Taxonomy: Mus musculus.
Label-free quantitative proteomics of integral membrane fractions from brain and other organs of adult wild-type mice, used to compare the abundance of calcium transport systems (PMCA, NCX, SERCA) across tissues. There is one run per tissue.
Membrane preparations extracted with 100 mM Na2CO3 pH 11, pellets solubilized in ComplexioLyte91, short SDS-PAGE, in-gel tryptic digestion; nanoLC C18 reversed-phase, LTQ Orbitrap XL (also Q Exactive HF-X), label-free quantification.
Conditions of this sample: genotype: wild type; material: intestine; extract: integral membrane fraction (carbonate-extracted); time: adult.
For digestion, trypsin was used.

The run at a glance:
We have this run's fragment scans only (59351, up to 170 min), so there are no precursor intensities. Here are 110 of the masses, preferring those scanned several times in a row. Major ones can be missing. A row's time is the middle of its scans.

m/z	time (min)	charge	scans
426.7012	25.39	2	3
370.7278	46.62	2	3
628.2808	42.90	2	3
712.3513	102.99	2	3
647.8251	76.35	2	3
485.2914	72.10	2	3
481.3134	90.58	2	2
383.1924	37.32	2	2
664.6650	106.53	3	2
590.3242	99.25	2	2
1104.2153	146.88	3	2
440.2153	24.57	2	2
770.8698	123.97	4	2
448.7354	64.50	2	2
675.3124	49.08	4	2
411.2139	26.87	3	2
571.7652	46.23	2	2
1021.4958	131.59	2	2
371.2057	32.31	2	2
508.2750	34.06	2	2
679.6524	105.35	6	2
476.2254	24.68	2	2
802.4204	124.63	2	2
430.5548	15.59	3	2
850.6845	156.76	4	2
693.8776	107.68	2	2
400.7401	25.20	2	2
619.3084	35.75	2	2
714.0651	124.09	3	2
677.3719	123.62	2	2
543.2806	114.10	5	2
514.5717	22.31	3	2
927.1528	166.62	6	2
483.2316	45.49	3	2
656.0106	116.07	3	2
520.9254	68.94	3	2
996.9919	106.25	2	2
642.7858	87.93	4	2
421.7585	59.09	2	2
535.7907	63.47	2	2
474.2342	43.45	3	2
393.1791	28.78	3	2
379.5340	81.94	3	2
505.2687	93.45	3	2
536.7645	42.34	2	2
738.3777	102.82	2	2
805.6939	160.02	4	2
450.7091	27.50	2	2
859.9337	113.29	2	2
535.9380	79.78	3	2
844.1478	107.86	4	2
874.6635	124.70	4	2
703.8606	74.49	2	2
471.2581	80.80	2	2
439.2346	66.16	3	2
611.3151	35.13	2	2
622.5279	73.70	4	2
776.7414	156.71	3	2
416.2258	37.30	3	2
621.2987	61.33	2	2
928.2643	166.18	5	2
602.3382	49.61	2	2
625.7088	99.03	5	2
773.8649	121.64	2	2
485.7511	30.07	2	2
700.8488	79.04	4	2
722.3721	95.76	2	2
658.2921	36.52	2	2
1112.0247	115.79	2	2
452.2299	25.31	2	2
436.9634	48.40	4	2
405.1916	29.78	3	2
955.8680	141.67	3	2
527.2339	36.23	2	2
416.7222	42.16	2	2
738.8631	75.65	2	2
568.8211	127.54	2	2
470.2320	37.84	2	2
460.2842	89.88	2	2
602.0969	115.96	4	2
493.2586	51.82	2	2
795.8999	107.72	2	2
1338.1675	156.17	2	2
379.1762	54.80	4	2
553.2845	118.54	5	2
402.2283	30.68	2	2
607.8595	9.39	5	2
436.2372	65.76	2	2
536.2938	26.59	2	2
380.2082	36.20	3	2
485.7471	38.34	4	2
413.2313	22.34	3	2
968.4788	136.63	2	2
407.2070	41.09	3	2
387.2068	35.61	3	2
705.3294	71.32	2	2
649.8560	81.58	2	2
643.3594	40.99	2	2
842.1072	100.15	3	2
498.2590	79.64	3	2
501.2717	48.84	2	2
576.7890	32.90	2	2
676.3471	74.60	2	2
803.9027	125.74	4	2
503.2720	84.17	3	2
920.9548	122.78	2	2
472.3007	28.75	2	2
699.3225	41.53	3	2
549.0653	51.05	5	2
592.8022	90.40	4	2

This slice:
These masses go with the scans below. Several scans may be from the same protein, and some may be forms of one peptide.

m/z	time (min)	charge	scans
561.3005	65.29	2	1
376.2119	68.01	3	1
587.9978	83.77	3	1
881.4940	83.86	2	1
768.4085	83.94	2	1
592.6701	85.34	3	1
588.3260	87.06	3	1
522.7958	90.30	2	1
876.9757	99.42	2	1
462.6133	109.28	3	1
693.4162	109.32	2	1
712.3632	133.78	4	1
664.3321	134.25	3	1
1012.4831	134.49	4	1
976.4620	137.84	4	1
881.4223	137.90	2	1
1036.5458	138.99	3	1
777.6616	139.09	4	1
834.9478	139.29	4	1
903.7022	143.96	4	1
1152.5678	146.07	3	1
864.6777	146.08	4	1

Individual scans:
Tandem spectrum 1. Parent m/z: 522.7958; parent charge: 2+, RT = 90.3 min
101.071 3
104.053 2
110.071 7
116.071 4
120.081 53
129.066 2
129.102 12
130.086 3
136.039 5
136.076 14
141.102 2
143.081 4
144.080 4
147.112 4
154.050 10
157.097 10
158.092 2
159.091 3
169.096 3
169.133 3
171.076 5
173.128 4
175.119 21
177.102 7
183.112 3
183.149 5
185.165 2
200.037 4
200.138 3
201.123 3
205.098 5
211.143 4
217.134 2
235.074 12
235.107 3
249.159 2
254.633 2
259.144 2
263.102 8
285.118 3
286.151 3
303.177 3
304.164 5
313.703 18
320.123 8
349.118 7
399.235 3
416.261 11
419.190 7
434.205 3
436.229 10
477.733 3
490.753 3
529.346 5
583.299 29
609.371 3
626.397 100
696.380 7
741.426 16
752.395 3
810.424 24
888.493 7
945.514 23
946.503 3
Annotation:
101.071 imm. Q
120.081 imm. F
129.102 a2
157.097 b2
158.092 y1-NH3
175.119 y1
177.102 int GF-CO
183.149 int PI-CO
205.098 int GF
211.143 int PI
235.107 int FD-CO
263.102 int FD
303.177 y2
304.164 b3
313.703 y5^2
320.123 int GFD
399.235 y3-NH3
416.261 y3
419.190 b4
529.346 y4
609.371 y5-NH3
626.397 y5
741.426 y6
888.493 y7
945.514 y8
Leading candidate: VGFDPILQR
Est. probability: 0.99
Source protein: Beta-1,4 N-acetylgalactosaminyltransferase 2 (B4galnt2, Q09199)

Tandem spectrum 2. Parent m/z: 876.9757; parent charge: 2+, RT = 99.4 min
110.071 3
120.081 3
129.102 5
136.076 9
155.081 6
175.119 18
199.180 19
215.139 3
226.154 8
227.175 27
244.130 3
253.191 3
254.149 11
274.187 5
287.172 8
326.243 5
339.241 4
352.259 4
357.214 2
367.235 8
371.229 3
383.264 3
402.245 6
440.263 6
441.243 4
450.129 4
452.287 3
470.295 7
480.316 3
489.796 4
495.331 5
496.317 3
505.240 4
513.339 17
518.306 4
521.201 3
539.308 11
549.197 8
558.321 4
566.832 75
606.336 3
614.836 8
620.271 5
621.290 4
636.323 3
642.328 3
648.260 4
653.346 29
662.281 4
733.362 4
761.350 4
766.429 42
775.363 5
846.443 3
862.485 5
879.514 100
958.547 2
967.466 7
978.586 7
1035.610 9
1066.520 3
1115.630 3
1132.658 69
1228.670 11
Annotation:
110.071 imm. H
155.081 int PG
175.119 y1
199.180 a2
227.175 b2
244.130 int VGS
254.149 int PGV
274.187 y2
326.243 b3
357.214 int LVGS
367.235 int PGVI
383.264 b4
402.245 y3
452.287 b5-H2O
470.295 b5
480.316 int PGVII
489.796 y8^2
518.306 y9^2
539.308 y4
558.321 y10-NH3^2
566.832 y10^2
621.290 b6
636.323 y5-NH3
642.328 y11^2
653.346 y5
766.429 y6
775.363 b8
862.485 y7-NH3
879.514 y7
978.586 y8
1035.610 y9
1115.630 y10-NH3
1132.658 y10
Leading candidate: LLVGSC(+47.98)PGVIINHQVR
Est. probability: 0.90
Source protein: Beta-1,4 N-acetylgalactosaminyltransferase 2 (B4galnt2, Q09199)

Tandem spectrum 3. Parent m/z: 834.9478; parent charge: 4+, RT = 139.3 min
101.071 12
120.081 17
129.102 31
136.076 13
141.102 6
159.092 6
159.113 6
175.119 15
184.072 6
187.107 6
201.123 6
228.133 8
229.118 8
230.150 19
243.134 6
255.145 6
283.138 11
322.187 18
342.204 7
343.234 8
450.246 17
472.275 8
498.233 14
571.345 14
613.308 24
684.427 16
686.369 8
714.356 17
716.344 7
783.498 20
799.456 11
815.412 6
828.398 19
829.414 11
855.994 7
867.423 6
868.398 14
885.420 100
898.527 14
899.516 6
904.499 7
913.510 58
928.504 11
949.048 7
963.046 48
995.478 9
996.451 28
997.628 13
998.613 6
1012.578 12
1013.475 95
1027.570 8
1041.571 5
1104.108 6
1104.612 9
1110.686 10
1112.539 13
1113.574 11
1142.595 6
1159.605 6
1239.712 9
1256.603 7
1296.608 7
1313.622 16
Annotation:
101.071 imm. Q
120.081 imm. F
136.076 imm. Y
159.113 int SV-CO
175.119 y1
187.107 int SV
201.123 int EV-CO
228.133 int VQ
229.118 int EV
230.150 b2
243.134 int IE
322.187 y2
342.204 int IEV
343.234 b3
450.246 y3
472.275 b4
498.233 y8-H2O^2
571.345 b5
613.308 y4
684.427 b6
714.356 y5
783.498 b7
799.456 b14^2
828.398 y6
855.994 b15^2
868.398 y7-NH3
885.420 y7
898.527 b8
904.499 b16-H2O^2
913.510 b16^2
963.046 b17^2
996.451 y8-NH3
1012.578 b18^2
1013.475 y8
1104.108 b21-H2O^2
1104.612 b21-NH3^2
1110.686 b10
1112.539 y9
1239.712 b11
1256.603 y11
1313.622 y12
Leading candidate: TKIEVLVDVLEKTELDVVGGSVQGNTYQFR
Est. probability: 0.99
Source protein: Beta-1,4 N-acetylgalactosaminyltransferase 2 (B4galnt2, Q09199)

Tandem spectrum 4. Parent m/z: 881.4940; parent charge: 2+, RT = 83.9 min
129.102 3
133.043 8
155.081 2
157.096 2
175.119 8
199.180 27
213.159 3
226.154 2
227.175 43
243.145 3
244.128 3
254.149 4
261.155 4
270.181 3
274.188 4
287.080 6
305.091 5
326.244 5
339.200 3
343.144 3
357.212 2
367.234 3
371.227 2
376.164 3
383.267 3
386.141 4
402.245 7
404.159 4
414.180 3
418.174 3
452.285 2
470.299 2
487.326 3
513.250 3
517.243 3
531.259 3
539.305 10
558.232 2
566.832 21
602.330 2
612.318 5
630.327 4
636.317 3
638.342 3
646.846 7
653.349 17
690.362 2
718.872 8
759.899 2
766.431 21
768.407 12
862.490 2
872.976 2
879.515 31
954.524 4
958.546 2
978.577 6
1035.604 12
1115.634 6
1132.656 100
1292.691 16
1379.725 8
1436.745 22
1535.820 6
Against scan 2, this peptide measures about 9.04 Da heavier. Recurring here: scan 2's y4, y5, y6, y7, y8, y9, y10 and y10^2. Shifted by that mass, divided by the ion's charge: that scan's b6 to 630.327, y11^2 to 646.846.
Annotation:
129.102 int VG-CO
133.043 imm. C(cam)
155.081 int PG
157.096 int VG
175.119 y1
199.180 a2
213.159 int LV
227.175 b2
244.128 int VGS
254.149 int PGV
270.181 int LVG
274.188 y2
287.080 int GSC(+57.02)-H2O
305.091 int GSC(+57.02)
326.244 b3
357.212 int LVGS
367.234 int PGVI
383.267 b4
402.245 y3
404.159 int VGSC(+57.02)
414.180 int C(+57.02)PGV
452.285 b5-H2O
470.299 b5
539.305 y4
566.832 y10^2
602.330 a6
612.318 b6-H2O
630.327 b6
636.317 y5-NH3
638.342 y11-NH3^2
646.846 y11^2
653.349 y5
690.362 y12^2
718.872 y13^2
759.899 y14-NH3^2
766.431 y6
768.407 y14^2
862.490 y7-NH3
872.976 prec-NH3^2
879.515 y7
978.577 y8
1035.604 y9
1115.634 y10-NH3
1132.656 y10
1292.691 y11
1379.725 y12
1436.745 y13
1535.820 y14
Leading candidate: LLVGSC(+57.02)PGVIINHQVR
Est. probability: 0.99
Source protein: Beta-1,4 N-acetylgalactosaminyltransferase 2 (B4galnt2, Q09199)

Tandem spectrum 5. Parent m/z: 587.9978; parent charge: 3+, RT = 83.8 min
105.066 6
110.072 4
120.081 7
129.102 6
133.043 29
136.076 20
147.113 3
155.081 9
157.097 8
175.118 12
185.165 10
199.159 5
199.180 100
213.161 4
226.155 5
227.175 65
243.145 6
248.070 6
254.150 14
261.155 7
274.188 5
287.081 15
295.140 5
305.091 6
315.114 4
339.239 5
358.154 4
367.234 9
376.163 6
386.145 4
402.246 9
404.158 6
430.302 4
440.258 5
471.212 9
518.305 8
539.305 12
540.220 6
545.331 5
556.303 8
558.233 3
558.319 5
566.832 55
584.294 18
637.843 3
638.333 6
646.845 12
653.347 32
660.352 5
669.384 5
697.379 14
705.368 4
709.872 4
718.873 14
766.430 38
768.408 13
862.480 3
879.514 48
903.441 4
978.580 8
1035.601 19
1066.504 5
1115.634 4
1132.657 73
The same neutral mass as scan 4, at another charge and at about the same time. The peaks in common include that scan's y7, y8, y9, y10, y10^2, y11^2, y13^2 and y14^2.
Annotation:
110.072 imm. H
129.102 int VG-CO
133.043 imm. C(cam)
155.081 int PG
157.097 int VG
175.118 y1
185.165 int LV-CO
199.180 a2
213.161 int LV
227.175 b2
248.070 int SC(+57.02)
254.150 int PGV
274.188 y2
287.081 int GSC(+57.02)-H2O
305.091 int GSC(+57.02)
315.114 int C(+57.02)PG
367.234 int PGVI
402.246 y3
404.158 int VGSC(+57.02)
440.258 y7^2
518.305 y9^2
539.305 y4
558.319 y10-NH3^2
566.832 y10^2
638.333 y11-NH3^2
646.845 y11^2
653.347 y5
709.872 y13-H2O^2
718.873 y13^2
766.430 y6
768.408 y14^2
862.480 y7-NH3
879.514 y7
978.580 y8
1035.601 y9
1115.634 y10-NH3
1132.657 y10
Leading candidate: LLVGSC(+57.02)PGVIINHQVR
Est. probability: 0.99
Source protein: Beta-1,4 N-acetylgalactosaminyltransferase 2 (B4galnt2, Q09199)

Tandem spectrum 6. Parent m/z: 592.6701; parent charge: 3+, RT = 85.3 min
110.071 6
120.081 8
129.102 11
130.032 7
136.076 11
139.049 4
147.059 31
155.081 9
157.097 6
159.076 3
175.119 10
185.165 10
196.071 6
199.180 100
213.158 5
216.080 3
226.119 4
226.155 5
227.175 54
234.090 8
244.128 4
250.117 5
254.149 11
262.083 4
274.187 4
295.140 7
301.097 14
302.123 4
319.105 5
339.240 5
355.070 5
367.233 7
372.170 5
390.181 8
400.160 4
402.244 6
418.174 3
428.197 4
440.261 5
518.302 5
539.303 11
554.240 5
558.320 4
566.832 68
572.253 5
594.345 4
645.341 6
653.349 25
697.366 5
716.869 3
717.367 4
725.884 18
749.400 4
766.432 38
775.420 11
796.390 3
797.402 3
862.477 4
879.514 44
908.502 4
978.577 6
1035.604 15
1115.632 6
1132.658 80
Compared with scan 4, the neutral mass is about 14.02 Da heavier. The peaks in common include scan 4's y4, y5, y6, y7, y8, y9, y10 and y10^2. Moved by the same mass, divided by the ion's charge: that scan's y12^2 to 697.366, y13^2 to 725.884, y14^2 to 775.420.
Annotation:
110.071 imm. H
129.102 int VG-CO
155.081 int PG
157.097 int VG
175.119 y1
185.165 int LV-CO
199.180 a2
213.158 int LV
226.119 int VGS-H2O
227.175 b2
234.090 int SC(+71.04)-CO
244.128 int VGS
254.149 int PGV
262.083 int SC(+71.04)
274.187 y2
301.097 int GSC(+71.04)-H2O
319.105 int GSC(+71.04)
367.233 int PGVI
402.244 y3
418.174 int VGSC(+71.04)
428.197 int C(+71.04)PGV
440.261 y7^2
518.302 y9^2
539.303 y4
558.320 y10-NH3^2
566.832 y10^2
645.341 y11-NH3^2
653.349 y5
697.366 y12^2
716.869 y13-H2O^2
717.367 y13-NH3^2
725.884 y13^2
749.400 y6-NH3
766.432 y6
775.420 y14^2
862.477 y7-NH3
879.514 y7
978.577 y8
1035.604 y9
1115.632 y10-NH3
1132.658 y10
Leading candidate: LLVGSC(+71.04)PGVIINHQVR
Est. probability: 0.75
Source protein: Beta-1,4 N-acetylgalactosaminyltransferase 2 (B4galnt2, Q09199), if the peptide is right

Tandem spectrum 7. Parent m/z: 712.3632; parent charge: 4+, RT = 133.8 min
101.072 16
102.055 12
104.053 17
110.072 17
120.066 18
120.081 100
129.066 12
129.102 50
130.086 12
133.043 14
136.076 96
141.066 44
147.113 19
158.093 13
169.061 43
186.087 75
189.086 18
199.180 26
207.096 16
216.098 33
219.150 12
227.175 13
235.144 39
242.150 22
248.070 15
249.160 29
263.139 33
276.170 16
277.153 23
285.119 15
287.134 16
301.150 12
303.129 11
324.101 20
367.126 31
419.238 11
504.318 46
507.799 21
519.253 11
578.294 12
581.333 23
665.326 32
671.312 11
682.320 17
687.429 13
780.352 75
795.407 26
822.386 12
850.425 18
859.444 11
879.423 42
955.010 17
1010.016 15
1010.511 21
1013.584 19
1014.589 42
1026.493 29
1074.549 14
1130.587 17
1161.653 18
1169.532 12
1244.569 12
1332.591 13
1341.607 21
Annotation:
101.072 imm. Q
102.055 y1-H2O
110.072 imm. H
120.066 y1
120.081 imm. F
133.043 imm. C(cam)
136.076 imm. Y
158.093 a2
169.061 b2-NH3
186.087 b2
189.086 y2-H2O
207.096 y2
285.119 int TNS-H2O
287.134 b3
301.150 int NSV
303.129 int TNS
367.126 y3
1010.016 y16^2
1010.511 y16^2 isotope
1130.587 y18^2
1169.532 y9
1332.591 y10
Leading candidate: ANTNSVIQFKVALQYFKNHLYC(+57.02)ST
Est. probability: 0.90
Source protein: Beta-1,4 N-acetylgalactosaminyltransferase 2 (B4galnt2, Q09199)
Further peaks fit a co-eluting peptide: IYFGSNIPSMFVDSSC(+57.02)ALK, charge 3, m/z 712.68; its peaks: y1 147.113, b2 277.153, y5 578.294, y6 665.326, b6 682.320, y7 780.352, b7 795.407, y8 879.423, y9 1026.493, y11 1244.569, y12 1341.607

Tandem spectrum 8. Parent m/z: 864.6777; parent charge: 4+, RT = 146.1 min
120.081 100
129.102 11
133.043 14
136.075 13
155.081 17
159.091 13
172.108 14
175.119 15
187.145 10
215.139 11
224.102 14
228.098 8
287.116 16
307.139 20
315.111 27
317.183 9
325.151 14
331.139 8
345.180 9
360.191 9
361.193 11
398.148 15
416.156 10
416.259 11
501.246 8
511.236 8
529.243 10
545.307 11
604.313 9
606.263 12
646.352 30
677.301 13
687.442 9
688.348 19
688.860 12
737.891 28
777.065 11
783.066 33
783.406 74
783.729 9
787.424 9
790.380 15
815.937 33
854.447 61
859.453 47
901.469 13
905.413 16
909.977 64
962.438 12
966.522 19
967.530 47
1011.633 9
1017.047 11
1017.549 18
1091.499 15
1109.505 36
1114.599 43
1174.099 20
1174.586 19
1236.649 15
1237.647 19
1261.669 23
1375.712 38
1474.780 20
Annotation:
120.081 imm. F
133.043 imm. C(cam)
155.081 int PG
159.091 imm. W
175.119 y1
187.145 int TL-CO
215.139 int TL
315.111 int PGC(+57.02)
331.139 b3
416.259 y3
529.243 int PGC(+57.02)TL
545.307 y4
606.263 b5
646.352 y5
677.301 b6
737.891 y12^2
783.066 y21^3
783.406 y6
787.424 y13^2
790.380 b7
815.937 y14^2
854.447 y7
859.453 y15^2
901.469 y16-NH3^2
905.413 b8
909.977 y16^2
962.438 b9
966.522 y17^2
967.530 y8
1017.047 y18^2
1017.549 y18^2 isotope
1091.499 b10-H2O
1109.505 b10
1114.599 y9
1174.099 y21^2
1261.669 y10
1375.712 y11
1474.780 y12
Leading candidate: WGSFQALDGFPGC(+57.02)TLTSGVVNFFLAHTEQLR
Est. probability: 0.99
Source protein: Beta-1,4 N-acetylgalactosaminyltransferase 2 (B4galnt2, Q09199)

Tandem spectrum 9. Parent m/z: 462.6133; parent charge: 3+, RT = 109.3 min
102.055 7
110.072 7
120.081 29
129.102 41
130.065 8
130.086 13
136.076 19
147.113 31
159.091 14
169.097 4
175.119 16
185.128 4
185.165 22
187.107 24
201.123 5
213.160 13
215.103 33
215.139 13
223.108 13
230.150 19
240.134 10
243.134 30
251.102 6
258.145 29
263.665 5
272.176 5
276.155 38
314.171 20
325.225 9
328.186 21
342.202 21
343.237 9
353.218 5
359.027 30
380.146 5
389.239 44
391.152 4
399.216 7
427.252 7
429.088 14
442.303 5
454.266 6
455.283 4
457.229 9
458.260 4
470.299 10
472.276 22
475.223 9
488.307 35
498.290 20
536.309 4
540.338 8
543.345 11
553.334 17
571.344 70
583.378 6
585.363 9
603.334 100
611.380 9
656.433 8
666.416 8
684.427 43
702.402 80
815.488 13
Relative to scan 3, the neutral mass is about 1950.94 Da lighter. Recurring here: scan 3's b2, b3, b4, b5 and b6.
Annotation:
102.055 imm. E
129.102 y1-H2O
130.086 y1-NH3
147.113 y1
185.165 int VL-CO
187.107 int VD-CO
213.160 int VL
215.103 int VD
215.139 int IE-CO
230.150 b2
243.134 int IE
258.145 y2-H2O
276.155 y2
314.171 int VDV
325.225 b3-H2O
328.186 int LVD
342.202 int IEV
343.237 b3
389.239 y3
427.252 int VLVD
454.266 b4-H2O
455.283 int IEVL
457.229 int DVLE
470.299 y4-H2O
472.276 b4
488.307 y4
553.334 b5-H2O
571.344 b5
603.334 y5
656.433 a6
666.416 b6-H2O
684.427 b6
702.402 y6
815.488 y7
Leading candidate: TKIEVLVDVLEK
Est. probability: 0.99
Source protein: Beta-1,4 N-acetylgalactosaminyltransferase 2 (B4galnt2, Q09199)

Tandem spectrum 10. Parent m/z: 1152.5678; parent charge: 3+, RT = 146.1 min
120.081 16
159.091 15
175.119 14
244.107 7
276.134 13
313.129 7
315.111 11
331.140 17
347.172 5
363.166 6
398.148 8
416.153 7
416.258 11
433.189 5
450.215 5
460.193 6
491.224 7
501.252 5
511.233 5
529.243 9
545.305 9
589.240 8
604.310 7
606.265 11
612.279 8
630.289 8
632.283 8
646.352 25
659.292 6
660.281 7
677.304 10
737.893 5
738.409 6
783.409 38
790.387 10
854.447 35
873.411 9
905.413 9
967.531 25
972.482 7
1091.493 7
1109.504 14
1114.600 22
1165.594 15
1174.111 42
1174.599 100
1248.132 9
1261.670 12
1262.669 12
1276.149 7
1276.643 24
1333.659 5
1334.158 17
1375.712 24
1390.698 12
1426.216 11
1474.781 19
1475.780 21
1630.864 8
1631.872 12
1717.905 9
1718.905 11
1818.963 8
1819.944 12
The same neutral mass as scan 8, at another charge and at about the same time. The peaks in common include that scan's y6, y7, y8, y9, y10, y11, y12 and y12^2.
Annotation:
120.081 imm. F
159.091 imm. W
175.119 y1
244.107 b2
276.134 int FQ
313.129 b3-H2O
315.111 int PGC(+57.02)
331.140 b3
347.172 int FQA
363.166 int SFQ
416.258 y3
460.193 b4-H2O
529.243 int PGC(+57.02)TL
545.305 y4
589.240 b5-NH3
606.265 b5
630.289 int PGC(+57.02)TLT
646.352 y5
659.292 b6-H2O
660.281 b6-NH3
677.304 b6
737.893 y12^2
783.409 y6
790.387 b7
854.447 y7
905.413 b8
967.531 y8
1091.493 b10-H2O
1109.504 b10
1114.600 y9
1261.670 y10
1262.669 y10 isotope
1276.149 y23^2
1333.659 y24^2
1375.712 y11
1474.781 y12
1475.780 y12 isotope
1630.864 y14
1631.872 y14 isotope
1717.905 y15
1718.905 y15 isotope
1818.963 y16
Leading candidate: WGSFQALDGFPGC(+57.02)TLTSGVVNFFLAHTEQLR
Est. probability: 0.99
Source protein: Beta-1,4 N-acetylgalactosaminyltransferase 2 (B4galnt2, Q09199)

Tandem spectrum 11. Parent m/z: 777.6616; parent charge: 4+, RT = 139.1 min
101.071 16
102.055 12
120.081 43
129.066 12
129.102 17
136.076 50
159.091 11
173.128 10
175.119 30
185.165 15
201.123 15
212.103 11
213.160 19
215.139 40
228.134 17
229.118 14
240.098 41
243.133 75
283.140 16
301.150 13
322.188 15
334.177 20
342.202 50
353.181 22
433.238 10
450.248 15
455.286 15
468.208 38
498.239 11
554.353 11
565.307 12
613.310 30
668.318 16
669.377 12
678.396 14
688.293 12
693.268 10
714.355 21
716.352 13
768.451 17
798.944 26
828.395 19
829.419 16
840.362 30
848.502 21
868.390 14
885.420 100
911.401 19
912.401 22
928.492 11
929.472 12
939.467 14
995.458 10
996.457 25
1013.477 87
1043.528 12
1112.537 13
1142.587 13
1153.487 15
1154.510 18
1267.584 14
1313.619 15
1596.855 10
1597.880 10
Relative to scan 3, this peptide measures about 229.14 Da lighter. Shared peaks include that scan's y3, y4, y5, y6, y7, y8, y9 and y12. Moved by the same mass: that scan's b4 to 243.133 (b2 here), b5 to 342.202 (b3 here), b6 to 455.286 (b4 here), b7 to 554.353 (b5 here), b8 to 669.377 (b6 here).
Annotation:
101.071 imm. Q
102.055 imm. E
120.081 imm. F
136.076 imm. Y
175.119 y1
185.165 int VL-CO
201.123 int EV-CO
213.160 int VL
215.139 a2
228.134 int VQ
229.118 int EV
243.133 b2
301.150 int VGGS
322.188 y2
342.202 b3
450.248 y3
455.286 b4
498.239 y8-H2O^2
554.353 b5
613.310 y4
669.377 b6
714.355 y5
768.451 b7
798.944 b14^2
828.395 y6
868.390 y7-NH3
885.420 y7
995.458 y8-H2O
996.457 y8-NH3
1013.477 y8
1112.537 y9
1313.619 y12
1596.855 b14
Leading candidate: IEVLVDVLEKTELDVVGGSVQGNTYQFR
Est. probability: 0.99
Source protein: Beta-1,4 N-acetylgalactosaminyltransferase 2 (B4galnt2, Q09199)

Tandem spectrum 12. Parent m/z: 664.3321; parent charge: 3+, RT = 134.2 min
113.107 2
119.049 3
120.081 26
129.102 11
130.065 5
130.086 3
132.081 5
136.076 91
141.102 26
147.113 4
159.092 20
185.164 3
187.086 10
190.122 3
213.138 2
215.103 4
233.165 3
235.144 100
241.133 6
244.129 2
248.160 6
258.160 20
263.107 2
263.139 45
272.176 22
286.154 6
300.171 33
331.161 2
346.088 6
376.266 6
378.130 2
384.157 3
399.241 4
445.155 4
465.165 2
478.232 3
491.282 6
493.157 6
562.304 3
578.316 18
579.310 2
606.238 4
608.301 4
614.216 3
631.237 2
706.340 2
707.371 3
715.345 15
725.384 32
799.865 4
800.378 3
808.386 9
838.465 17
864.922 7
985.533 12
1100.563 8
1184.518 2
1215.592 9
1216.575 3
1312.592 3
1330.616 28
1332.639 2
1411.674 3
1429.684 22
Annotation:
120.081 imm. F
129.102 y1-H2O
130.086 y1-NH3
136.076 imm. Y
147.113 y1
159.092 imm. W
215.103 int VD
235.144 a2
244.129 int DK
248.160 y2
258.160 int WV-CO
263.139 b2
272.176 int LW-CO
286.154 int WV
300.171 int LW
331.161 int SDK
346.088 int DDD
378.130 int DDF
399.241 int VLW
445.155 int VDDD
478.232 int FSDK
491.282 y4
493.157 int DDDF
562.304 b4
578.316 y5
608.301 y10^2
706.340 y12-H2O^2
707.371 y6-H2O
715.345 y12^2
725.384 y6
799.865 y13-NH3^2
808.386 y13^2
838.465 y7
864.922 y14^2
985.533 y8
1100.563 y9
1215.592 y10
1330.616 y11
1411.674 y12-H2O
1429.684 y12
Leading candidate: YVLWVDDDFLFSDKTK
Est. probability: 0.99
Source protein: Beta-1,4 N-acetylgalactosaminyltransferase 2 (B4galnt2, Q09199)

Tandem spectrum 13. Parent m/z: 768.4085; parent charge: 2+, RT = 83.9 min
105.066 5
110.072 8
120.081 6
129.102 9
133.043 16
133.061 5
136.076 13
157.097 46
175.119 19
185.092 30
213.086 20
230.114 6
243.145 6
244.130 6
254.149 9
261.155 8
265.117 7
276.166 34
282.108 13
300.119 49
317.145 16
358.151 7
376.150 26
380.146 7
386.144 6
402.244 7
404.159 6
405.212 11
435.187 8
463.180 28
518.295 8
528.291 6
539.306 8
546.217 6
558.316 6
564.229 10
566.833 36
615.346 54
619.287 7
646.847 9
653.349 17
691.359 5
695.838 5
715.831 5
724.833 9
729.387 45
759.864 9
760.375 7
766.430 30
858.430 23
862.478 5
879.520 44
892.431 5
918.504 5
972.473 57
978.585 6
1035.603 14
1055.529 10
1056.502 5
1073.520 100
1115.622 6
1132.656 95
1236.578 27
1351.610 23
Relative to scan 5, this peptide measures about 226.17 Da lighter. The peaks in common include scan 5's y5, y6, y7, y8, y9, y10, y10^2 and y11^2.
Annotation:
110.072 imm. H
129.102 a2
133.043 imm. C(cam)
157.097 b2
175.119 y1
244.130 b3
254.149 int PGV
386.144 b4-H2O
402.244 y3
404.159 b4
539.306 y4
558.316 y10-NH3^2
566.833 y10^2
646.847 y11^2
653.349 y5
766.430 y6
862.478 y7-NH3
879.520 y7
978.585 y8
1035.603 y9
1115.622 y10-NH3
1132.656 y10
Leading candidate: VGSC(+57.02)PGVIINHQVR
Est. probability: 0.99
Source protein: Beta-1,4 N-acetylgalactosaminyltransferase 2 (B4galnt2, Q09199)

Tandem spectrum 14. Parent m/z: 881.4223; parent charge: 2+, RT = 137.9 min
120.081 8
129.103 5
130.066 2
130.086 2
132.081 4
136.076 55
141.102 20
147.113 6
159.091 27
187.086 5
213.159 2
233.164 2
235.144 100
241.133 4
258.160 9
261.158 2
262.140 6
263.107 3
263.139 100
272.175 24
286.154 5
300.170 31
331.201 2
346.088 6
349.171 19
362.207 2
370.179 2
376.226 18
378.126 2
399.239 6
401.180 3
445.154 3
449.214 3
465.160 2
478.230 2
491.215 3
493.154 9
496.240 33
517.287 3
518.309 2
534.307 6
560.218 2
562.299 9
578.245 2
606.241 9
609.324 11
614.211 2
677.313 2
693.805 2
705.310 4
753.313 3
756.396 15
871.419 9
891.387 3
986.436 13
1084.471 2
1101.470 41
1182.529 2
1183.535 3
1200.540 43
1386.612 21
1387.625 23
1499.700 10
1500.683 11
Compared with scan 12, the neutral mass is about 229.14 Da lighter. The peaks in common include that scan's b2, b4 and y1. Moved by the same mass: scan 12's y4 to 262.140 (y2 here), y5 to 349.171 (y3 here), y6 to 496.240 (y4 here), y7 to 609.324 (y5 here), y8 to 756.396 (y6 here).
Annotation:
120.081 imm. F
129.103 y1-H2O
130.086 y1-NH3
136.076 imm. Y
147.113 y1
159.091 imm. W
213.159 int VL
233.164 int FL-CO
235.144 a2
258.160 int WV-CO
261.158 int FL
262.140 y2
263.139 b2
272.175 int LW-CO
286.154 int WV
300.170 int LW
346.088 int DDD
349.171 y3
376.226 b3
378.126 int DDF
399.239 int VLW
401.180 int WVD
445.154 int VDDD
478.230 y4-H2O
491.215 int DDFL
493.154 int DDDF
496.240 y4
534.307 a4
562.299 b4
609.324 y5
693.805 y11^2
756.396 y6
871.419 y7
986.436 y8
1101.470 y9
1182.529 y10-H2O
1183.535 y10-NH3
1200.540 y10
1386.612 y11
1387.625 y11 isotope
1499.700 y12
1500.683 b12
Leading candidate: YVLWVDDDFLFSDK
Est. probability: 0.99
Source protein: Beta-1,4 N-acetylgalactosaminyltransferase 2 (B4galnt2, Q09199)

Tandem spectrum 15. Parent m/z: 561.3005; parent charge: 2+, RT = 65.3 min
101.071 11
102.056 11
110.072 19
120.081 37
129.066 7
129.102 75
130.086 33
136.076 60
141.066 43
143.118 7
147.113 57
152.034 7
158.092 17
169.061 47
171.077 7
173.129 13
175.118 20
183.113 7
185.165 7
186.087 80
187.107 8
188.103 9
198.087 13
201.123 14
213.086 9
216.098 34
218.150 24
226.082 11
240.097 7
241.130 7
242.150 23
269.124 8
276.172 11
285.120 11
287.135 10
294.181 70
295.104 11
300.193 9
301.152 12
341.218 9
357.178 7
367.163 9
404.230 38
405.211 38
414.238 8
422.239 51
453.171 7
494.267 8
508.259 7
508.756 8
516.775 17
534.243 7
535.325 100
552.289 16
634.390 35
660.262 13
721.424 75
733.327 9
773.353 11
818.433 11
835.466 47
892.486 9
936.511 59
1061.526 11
Annotation:
101.071 imm. Q
120.081 imm. F
129.102 y1-H2O
130.086 y1-NH3
147.113 y1
158.092 a2
169.061 b2-NH3
186.087 b2
187.107 int SV
188.103 int NT-CO
198.087 int NT-H2O
216.098 int NT
242.150 int IQ
269.124 b3-H2O
276.172 y2-H2O
287.135 b3
294.181 y2
300.193 int SVI
301.152 int NSV
341.218 int VIQ
404.230 y3-H2O
405.211 y3-NH3
422.239 y3
516.775 y9-H2O^2
535.325 y4
634.390 y5
721.424 y6
818.433 y7-NH3
835.466 y7
936.511 y8
Leading candidate: ANTNSVIQFK
Est. probability: 0.99
Source protein: Beta-1,4 N-acetylgalactosaminyltransferase 2 (B4galnt2, Q09199)

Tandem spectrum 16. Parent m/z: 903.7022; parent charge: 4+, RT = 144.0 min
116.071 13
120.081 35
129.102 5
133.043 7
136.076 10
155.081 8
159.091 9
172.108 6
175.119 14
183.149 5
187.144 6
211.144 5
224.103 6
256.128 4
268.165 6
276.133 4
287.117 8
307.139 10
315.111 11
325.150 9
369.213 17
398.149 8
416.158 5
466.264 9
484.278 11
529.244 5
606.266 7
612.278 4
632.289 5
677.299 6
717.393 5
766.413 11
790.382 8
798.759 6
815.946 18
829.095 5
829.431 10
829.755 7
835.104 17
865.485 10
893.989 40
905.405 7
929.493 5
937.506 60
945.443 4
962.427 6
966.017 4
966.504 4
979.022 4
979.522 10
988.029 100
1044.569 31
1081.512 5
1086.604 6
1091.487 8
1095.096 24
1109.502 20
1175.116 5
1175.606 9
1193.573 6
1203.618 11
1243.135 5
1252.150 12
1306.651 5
Against scan 8, the neutral mass is about 156.10 Da heavier. Recurring here: scan 8's b5, b6, b7, b8, b9, b10 and y1. Shifted by that mass, divided by the ion's charge: scan 8's y12^2 to 815.946 (y13^2 here), y13^2 to 865.485 (y14^2 here), y14^2 to 893.989 (y15^2 here), y15^2 to 937.506 (y16^2 here), y16^2 to 988.029 (y17^2 here).
Annotation:
120.081 imm. F
133.043 imm. C(cam)
155.081 int PG
159.091 imm. W
175.119 y1
276.133 int FQ
315.111 int PGC(+57.02)
416.158 int PGC(+57.02)T
529.244 int PGC(+57.02)TL
606.266 b5
677.299 b6
766.413 y12^2
790.382 b7
815.946 y13^2
835.104 y22^3
865.485 y14^2
893.989 y15^2
905.405 b8
937.506 y16^2
962.427 b9
979.022 y17-H2O^2
979.522 y17-NH3^2
988.029 y17^2
1044.569 y18^2
1081.512 a10
1091.487 b10-H2O
1095.096 y19^2
1109.502 b10
1175.116 y20^2
1203.618 y21^2
1243.135 y22-H2O^2
1252.150 y22^2
Leading candidate: WGSFQALDGFPGC(+57.02)TLTSGVVNFFLAHTEQLRR
Est. probability: 0.98
Source protein: Beta-1,4 N-acetylgalactosaminyltransferase 2 (B4galnt2, Q09199)

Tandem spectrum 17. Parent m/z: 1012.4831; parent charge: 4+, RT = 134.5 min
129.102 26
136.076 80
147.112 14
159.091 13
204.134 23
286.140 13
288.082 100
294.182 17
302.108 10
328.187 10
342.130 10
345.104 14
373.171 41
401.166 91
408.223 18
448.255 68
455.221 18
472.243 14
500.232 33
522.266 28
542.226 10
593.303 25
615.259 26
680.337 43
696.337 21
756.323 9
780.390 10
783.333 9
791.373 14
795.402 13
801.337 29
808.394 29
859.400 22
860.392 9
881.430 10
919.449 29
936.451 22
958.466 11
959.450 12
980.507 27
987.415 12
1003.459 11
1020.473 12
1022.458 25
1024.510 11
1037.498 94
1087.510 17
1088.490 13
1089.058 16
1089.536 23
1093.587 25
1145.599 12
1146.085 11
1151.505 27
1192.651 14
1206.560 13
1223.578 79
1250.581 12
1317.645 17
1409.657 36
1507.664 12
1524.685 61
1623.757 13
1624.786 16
Annotation:
129.102 y1-H2O
136.076 imm. Y
147.112 y1
204.134 y2
286.140 int VAD
345.104 int NDD
448.255 y4
455.221 b3
696.337 y6
756.323 y12-NH3^2
780.390 b6
795.402 y7-CH4SO
859.400 y7
881.430 b7
919.449 b16^2
958.466 y8-CH4SO
980.507 b8
1022.458 y8
1087.510 y9-CH4SO
1089.058 b19^2
1093.587 b9
1145.599 b20^2
1151.505 y9
1192.651 b10
1250.581 y10
1317.645 b23^2
Leading candidate: KYYPDITVIVADDSKEPLEINDDYVEYYTM(+15.99)PFGK
Est. probability: 0.99
Source protein: Beta-1,4 N-acetylgalactosaminyltransferase 2 (B4galnt2, Q09199)
Further peaks fit a co-eluting peptide: DGDLVDWWTQQSANNFK, charge 2, m/z 1012.46; its peaks: b3 288.082, y2 294.182, b4 401.166, y3 408.223, b5 500.232, y4 522.266, y5 593.303, b6 615.259, y6 680.337, b7 801.337, y7 808.394, y8 936.451, b8 987.415, y9 1037.498, y10 1223.578, y11 1409.657, y12 1524.685, y13 1623.757

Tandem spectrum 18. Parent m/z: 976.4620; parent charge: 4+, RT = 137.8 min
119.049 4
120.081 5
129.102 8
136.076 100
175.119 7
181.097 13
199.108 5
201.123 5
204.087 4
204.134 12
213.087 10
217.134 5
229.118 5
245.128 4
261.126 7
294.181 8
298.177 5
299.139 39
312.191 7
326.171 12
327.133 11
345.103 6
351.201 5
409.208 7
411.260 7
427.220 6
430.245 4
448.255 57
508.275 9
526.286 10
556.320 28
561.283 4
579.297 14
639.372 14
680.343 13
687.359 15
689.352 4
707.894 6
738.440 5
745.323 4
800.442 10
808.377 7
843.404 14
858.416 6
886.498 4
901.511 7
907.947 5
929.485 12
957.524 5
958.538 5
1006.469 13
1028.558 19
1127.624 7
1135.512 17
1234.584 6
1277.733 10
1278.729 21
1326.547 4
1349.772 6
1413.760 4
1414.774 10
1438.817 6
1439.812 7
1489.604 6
Annotation:
120.081 imm. F
129.102 y1-H2O
136.076 imm. Y
201.123 int TV
204.134 y2
213.087 int PD
217.134 int PF-CO
229.118 int DI
245.128 int PF
299.139 a2
326.171 int PDI
327.133 b2
345.103 int NDD
351.201 y3
427.220 int PDIT
430.245 y4-H2O
448.255 y4
526.286 int PDITV
579.297 y5
639.372 int PDITVI
680.343 y6
843.404 y7
1006.469 y8
1135.512 y9
1234.584 y10
Leading candidate: YYPDITVIVADDSKEPLEINDDYVEYYTMPFGK
Est. probability: 0.90
Source protein: Beta-1,4 N-acetylgalactosaminyltransferase 2 (B4galnt2, Q09199)

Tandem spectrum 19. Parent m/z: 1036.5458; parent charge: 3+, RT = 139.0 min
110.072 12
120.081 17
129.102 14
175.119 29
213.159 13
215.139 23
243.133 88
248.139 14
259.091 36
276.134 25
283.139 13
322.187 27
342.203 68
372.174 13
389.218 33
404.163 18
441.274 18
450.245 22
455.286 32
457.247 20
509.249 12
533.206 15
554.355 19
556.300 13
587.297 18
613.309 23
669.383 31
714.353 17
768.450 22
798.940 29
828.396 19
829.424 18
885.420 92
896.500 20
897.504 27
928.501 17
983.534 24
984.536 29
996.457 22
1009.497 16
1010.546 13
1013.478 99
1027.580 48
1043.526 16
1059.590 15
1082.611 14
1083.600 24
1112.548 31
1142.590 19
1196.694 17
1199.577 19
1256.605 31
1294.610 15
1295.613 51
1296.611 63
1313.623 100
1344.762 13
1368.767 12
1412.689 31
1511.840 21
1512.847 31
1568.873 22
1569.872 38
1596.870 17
Same neutral mass as scan 11, at another charge and at about the same time. The peaks in common include scan 11's y3, y4, y5, y6, y7, y8, y9 and y12.
Annotation:
120.081 imm. F
175.119 y1
213.159 int VL
215.139 a2
243.133 b2
248.139 int QF-CO
276.134 int QF
322.187 y2
342.203 b3
441.274 int EVLV
450.245 y3
455.286 b4
554.355 b5
613.309 y4
669.383 b6
714.353 y5
768.450 b7
798.940 b14^2
828.396 y6
885.420 y7
996.457 y8-NH3
1013.478 y8
1112.548 y9
1199.577 y10
1256.605 y11
1295.613 y12-H2O
1296.611 y12-H2O isotope
1313.623 y12
1368.767 b12
1412.689 y13
1568.873 a14
1569.872 a14 isotope
1596.870 b14
Leading candidate: IEVLVDVLEKTELDVVGGSVQGNTYQFR
Est. probability: 0.99
Source protein: Beta-1,4 N-acetylgalactosaminyltransferase 2 (B4galnt2, Q09199)

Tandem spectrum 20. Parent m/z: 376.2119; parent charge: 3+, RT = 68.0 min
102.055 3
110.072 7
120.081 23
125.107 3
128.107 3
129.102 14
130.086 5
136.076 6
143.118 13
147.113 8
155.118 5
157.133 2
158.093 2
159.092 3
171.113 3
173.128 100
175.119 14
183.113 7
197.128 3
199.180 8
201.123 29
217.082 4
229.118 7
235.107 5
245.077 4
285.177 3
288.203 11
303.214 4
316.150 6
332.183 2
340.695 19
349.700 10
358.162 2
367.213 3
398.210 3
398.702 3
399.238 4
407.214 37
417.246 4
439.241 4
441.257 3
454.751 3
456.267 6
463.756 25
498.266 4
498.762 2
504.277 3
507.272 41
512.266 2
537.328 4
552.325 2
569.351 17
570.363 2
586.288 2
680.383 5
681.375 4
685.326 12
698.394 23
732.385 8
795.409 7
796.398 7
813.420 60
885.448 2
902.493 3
Annotation: none
Leading candidate: none found

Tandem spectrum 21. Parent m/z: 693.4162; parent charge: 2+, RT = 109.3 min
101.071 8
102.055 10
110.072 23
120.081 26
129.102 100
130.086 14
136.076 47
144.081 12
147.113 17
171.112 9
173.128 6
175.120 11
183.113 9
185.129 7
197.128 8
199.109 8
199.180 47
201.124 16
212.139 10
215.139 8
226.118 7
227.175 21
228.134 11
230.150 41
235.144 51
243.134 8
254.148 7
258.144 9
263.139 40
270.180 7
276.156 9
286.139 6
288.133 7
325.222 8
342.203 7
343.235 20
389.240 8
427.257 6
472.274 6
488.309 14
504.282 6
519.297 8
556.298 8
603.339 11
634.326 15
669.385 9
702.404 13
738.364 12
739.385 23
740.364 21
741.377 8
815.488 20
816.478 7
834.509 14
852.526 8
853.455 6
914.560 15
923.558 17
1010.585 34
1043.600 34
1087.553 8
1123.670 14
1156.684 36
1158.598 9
Same neutral mass as scan 9, at another charge and at about the same time. Recurring here: scan 9's b4, y1, y2, y3, y4, y5, y6 and y7.
Annotation:
102.055 imm. E
129.102 y1-H2O
130.086 y1-NH3
147.113 y1
212.139 b2-H2O
230.150 b2
258.144 y2-H2O
276.156 y2
325.222 b3-H2O
342.203 int IEV
343.235 b3
389.240 y3
427.257 int VLVD
472.274 b4
488.309 y4
603.339 y5
702.404 y6
815.488 y7
914.560 y8
1043.600 y9
1156.684 y10
Leading candidate: TKIEVLVDVLEK
Est. probability: 0.99
Source protein: Beta-1,4 N-acetylgalactosaminyltransferase 2 (B4galnt2, Q09199)

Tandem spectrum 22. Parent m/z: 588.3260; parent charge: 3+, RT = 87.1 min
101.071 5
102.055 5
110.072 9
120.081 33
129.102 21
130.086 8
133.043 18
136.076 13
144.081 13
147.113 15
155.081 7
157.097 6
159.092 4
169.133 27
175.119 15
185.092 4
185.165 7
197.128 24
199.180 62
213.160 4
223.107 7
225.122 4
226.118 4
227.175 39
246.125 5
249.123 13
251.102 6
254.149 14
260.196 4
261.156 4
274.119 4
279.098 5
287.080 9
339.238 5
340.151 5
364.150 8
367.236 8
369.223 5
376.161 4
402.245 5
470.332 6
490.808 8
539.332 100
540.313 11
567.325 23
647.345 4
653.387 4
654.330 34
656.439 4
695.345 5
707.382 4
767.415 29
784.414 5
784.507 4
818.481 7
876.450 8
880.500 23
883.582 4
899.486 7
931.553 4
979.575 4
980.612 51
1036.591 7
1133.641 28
Compared with scan 4, the neutral mass is about 0.98 Da heavier. The peaks in common include that scan's b2, y1 and y3. Shifted by that mass: scan 4's y5 to 654.330, y6 to 767.415, y7 to 880.500, y8 to 979.575, y9 to 1036.591.
Annotation:
101.071 imm. Q
110.072 imm. H
133.043 imm. C(cam)
175.119 y1
199.180 a2
227.175 b2
254.149 int PGV
367.236 int PGVI
402.245 y3
567.325 y10^2
647.345 y11^2
654.330 y5
767.415 y6
880.500 y7
979.575 y8
1036.591 y9
1133.641 y10
Leading candidate: LLVGSC(+57.02)PGVIIN(+0.98)HQVR
Est. probability: 0.95
Source protein: Beta-1,4 N-acetylgalactosaminyltransferase 2 (B4galnt2, Q09199)

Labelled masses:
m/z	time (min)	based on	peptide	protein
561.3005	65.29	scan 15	ANTNSVIQFK	B4galnt2
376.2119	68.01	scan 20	unlabelled	-
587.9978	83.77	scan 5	LLVGSC(+57.02)PGVIINHQVR	B4galnt2
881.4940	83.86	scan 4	LLVGSC(+57.02)PGVIINHQVR	B4galnt2
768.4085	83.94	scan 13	VGSC(+57.02)PGVIINHQVR	B4galnt2
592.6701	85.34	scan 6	LLVGSC(+71.04)PGVIINHQVR (uncertain)	B4galnt2, if the peptide is right
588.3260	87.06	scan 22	LLVGSC(+57.02)PGVIIN(+0.98)HQVR	B4galnt2
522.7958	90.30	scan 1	VGFDPILQR	B4galnt2
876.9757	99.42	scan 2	LLVGSC(+47.98)PGVIINHQVR	B4galnt2
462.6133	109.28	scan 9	TKIEVLVDVLEK	B4galnt2
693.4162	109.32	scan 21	TKIEVLVDVLEK	B4galnt2
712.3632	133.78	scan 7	ANTNSVIQFKVALQYFKNHLYC(+57.02)ST	B4galnt2
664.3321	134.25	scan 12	YVLWVDDDFLFSDKTK	B4galnt2
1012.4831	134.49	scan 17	KYYPDITVIVADDSKEPLEINDDYVEYYTM(+15.99)PFGK	B4galnt2
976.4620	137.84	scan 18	YYPDITVIVADDSKEPLEINDDYVEYYTMPFGK	B4galnt2
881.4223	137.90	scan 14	YVLWVDDDFLFSDK	B4galnt2
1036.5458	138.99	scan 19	IEVLVDVLEKTELDVVGGSVQGNTYQFR	B4galnt2
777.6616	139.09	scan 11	IEVLVDVLEKTELDVVGGSVQGNTYQFR	B4galnt2
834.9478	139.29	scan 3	TKIEVLVDVLEKTELDVVGGSVQGNTYQFR	B4galnt2
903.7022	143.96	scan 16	WGSFQALDGFPGC(+57.02)TLTSGVVNFFLAHTEQLRR	B4galnt2
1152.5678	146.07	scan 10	WGSFQALDGFPGC(+57.02)TLTSGVVNFFLAHTEQLR	B4galnt2
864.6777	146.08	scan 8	WGSFQALDGFPGC(+57.02)TLTSGVVNFFLAHTEQLR	B4galnt2

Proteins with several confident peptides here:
- Scans 1, 2, 3, 4, 5, 7, 8, 9, 10, 11, 12, 13, 14, 15, 16, 17, 18, 19, 21 and 22: 14 peptides of Beta-1,4 N-acetylgalactosaminyltransferase 2 (B4galnt2, Q09199). These scans cover residues 289-322, 339-382, 398-438, 452-467 and 487-510 of its 510 residues. Scan 6 may belong here too.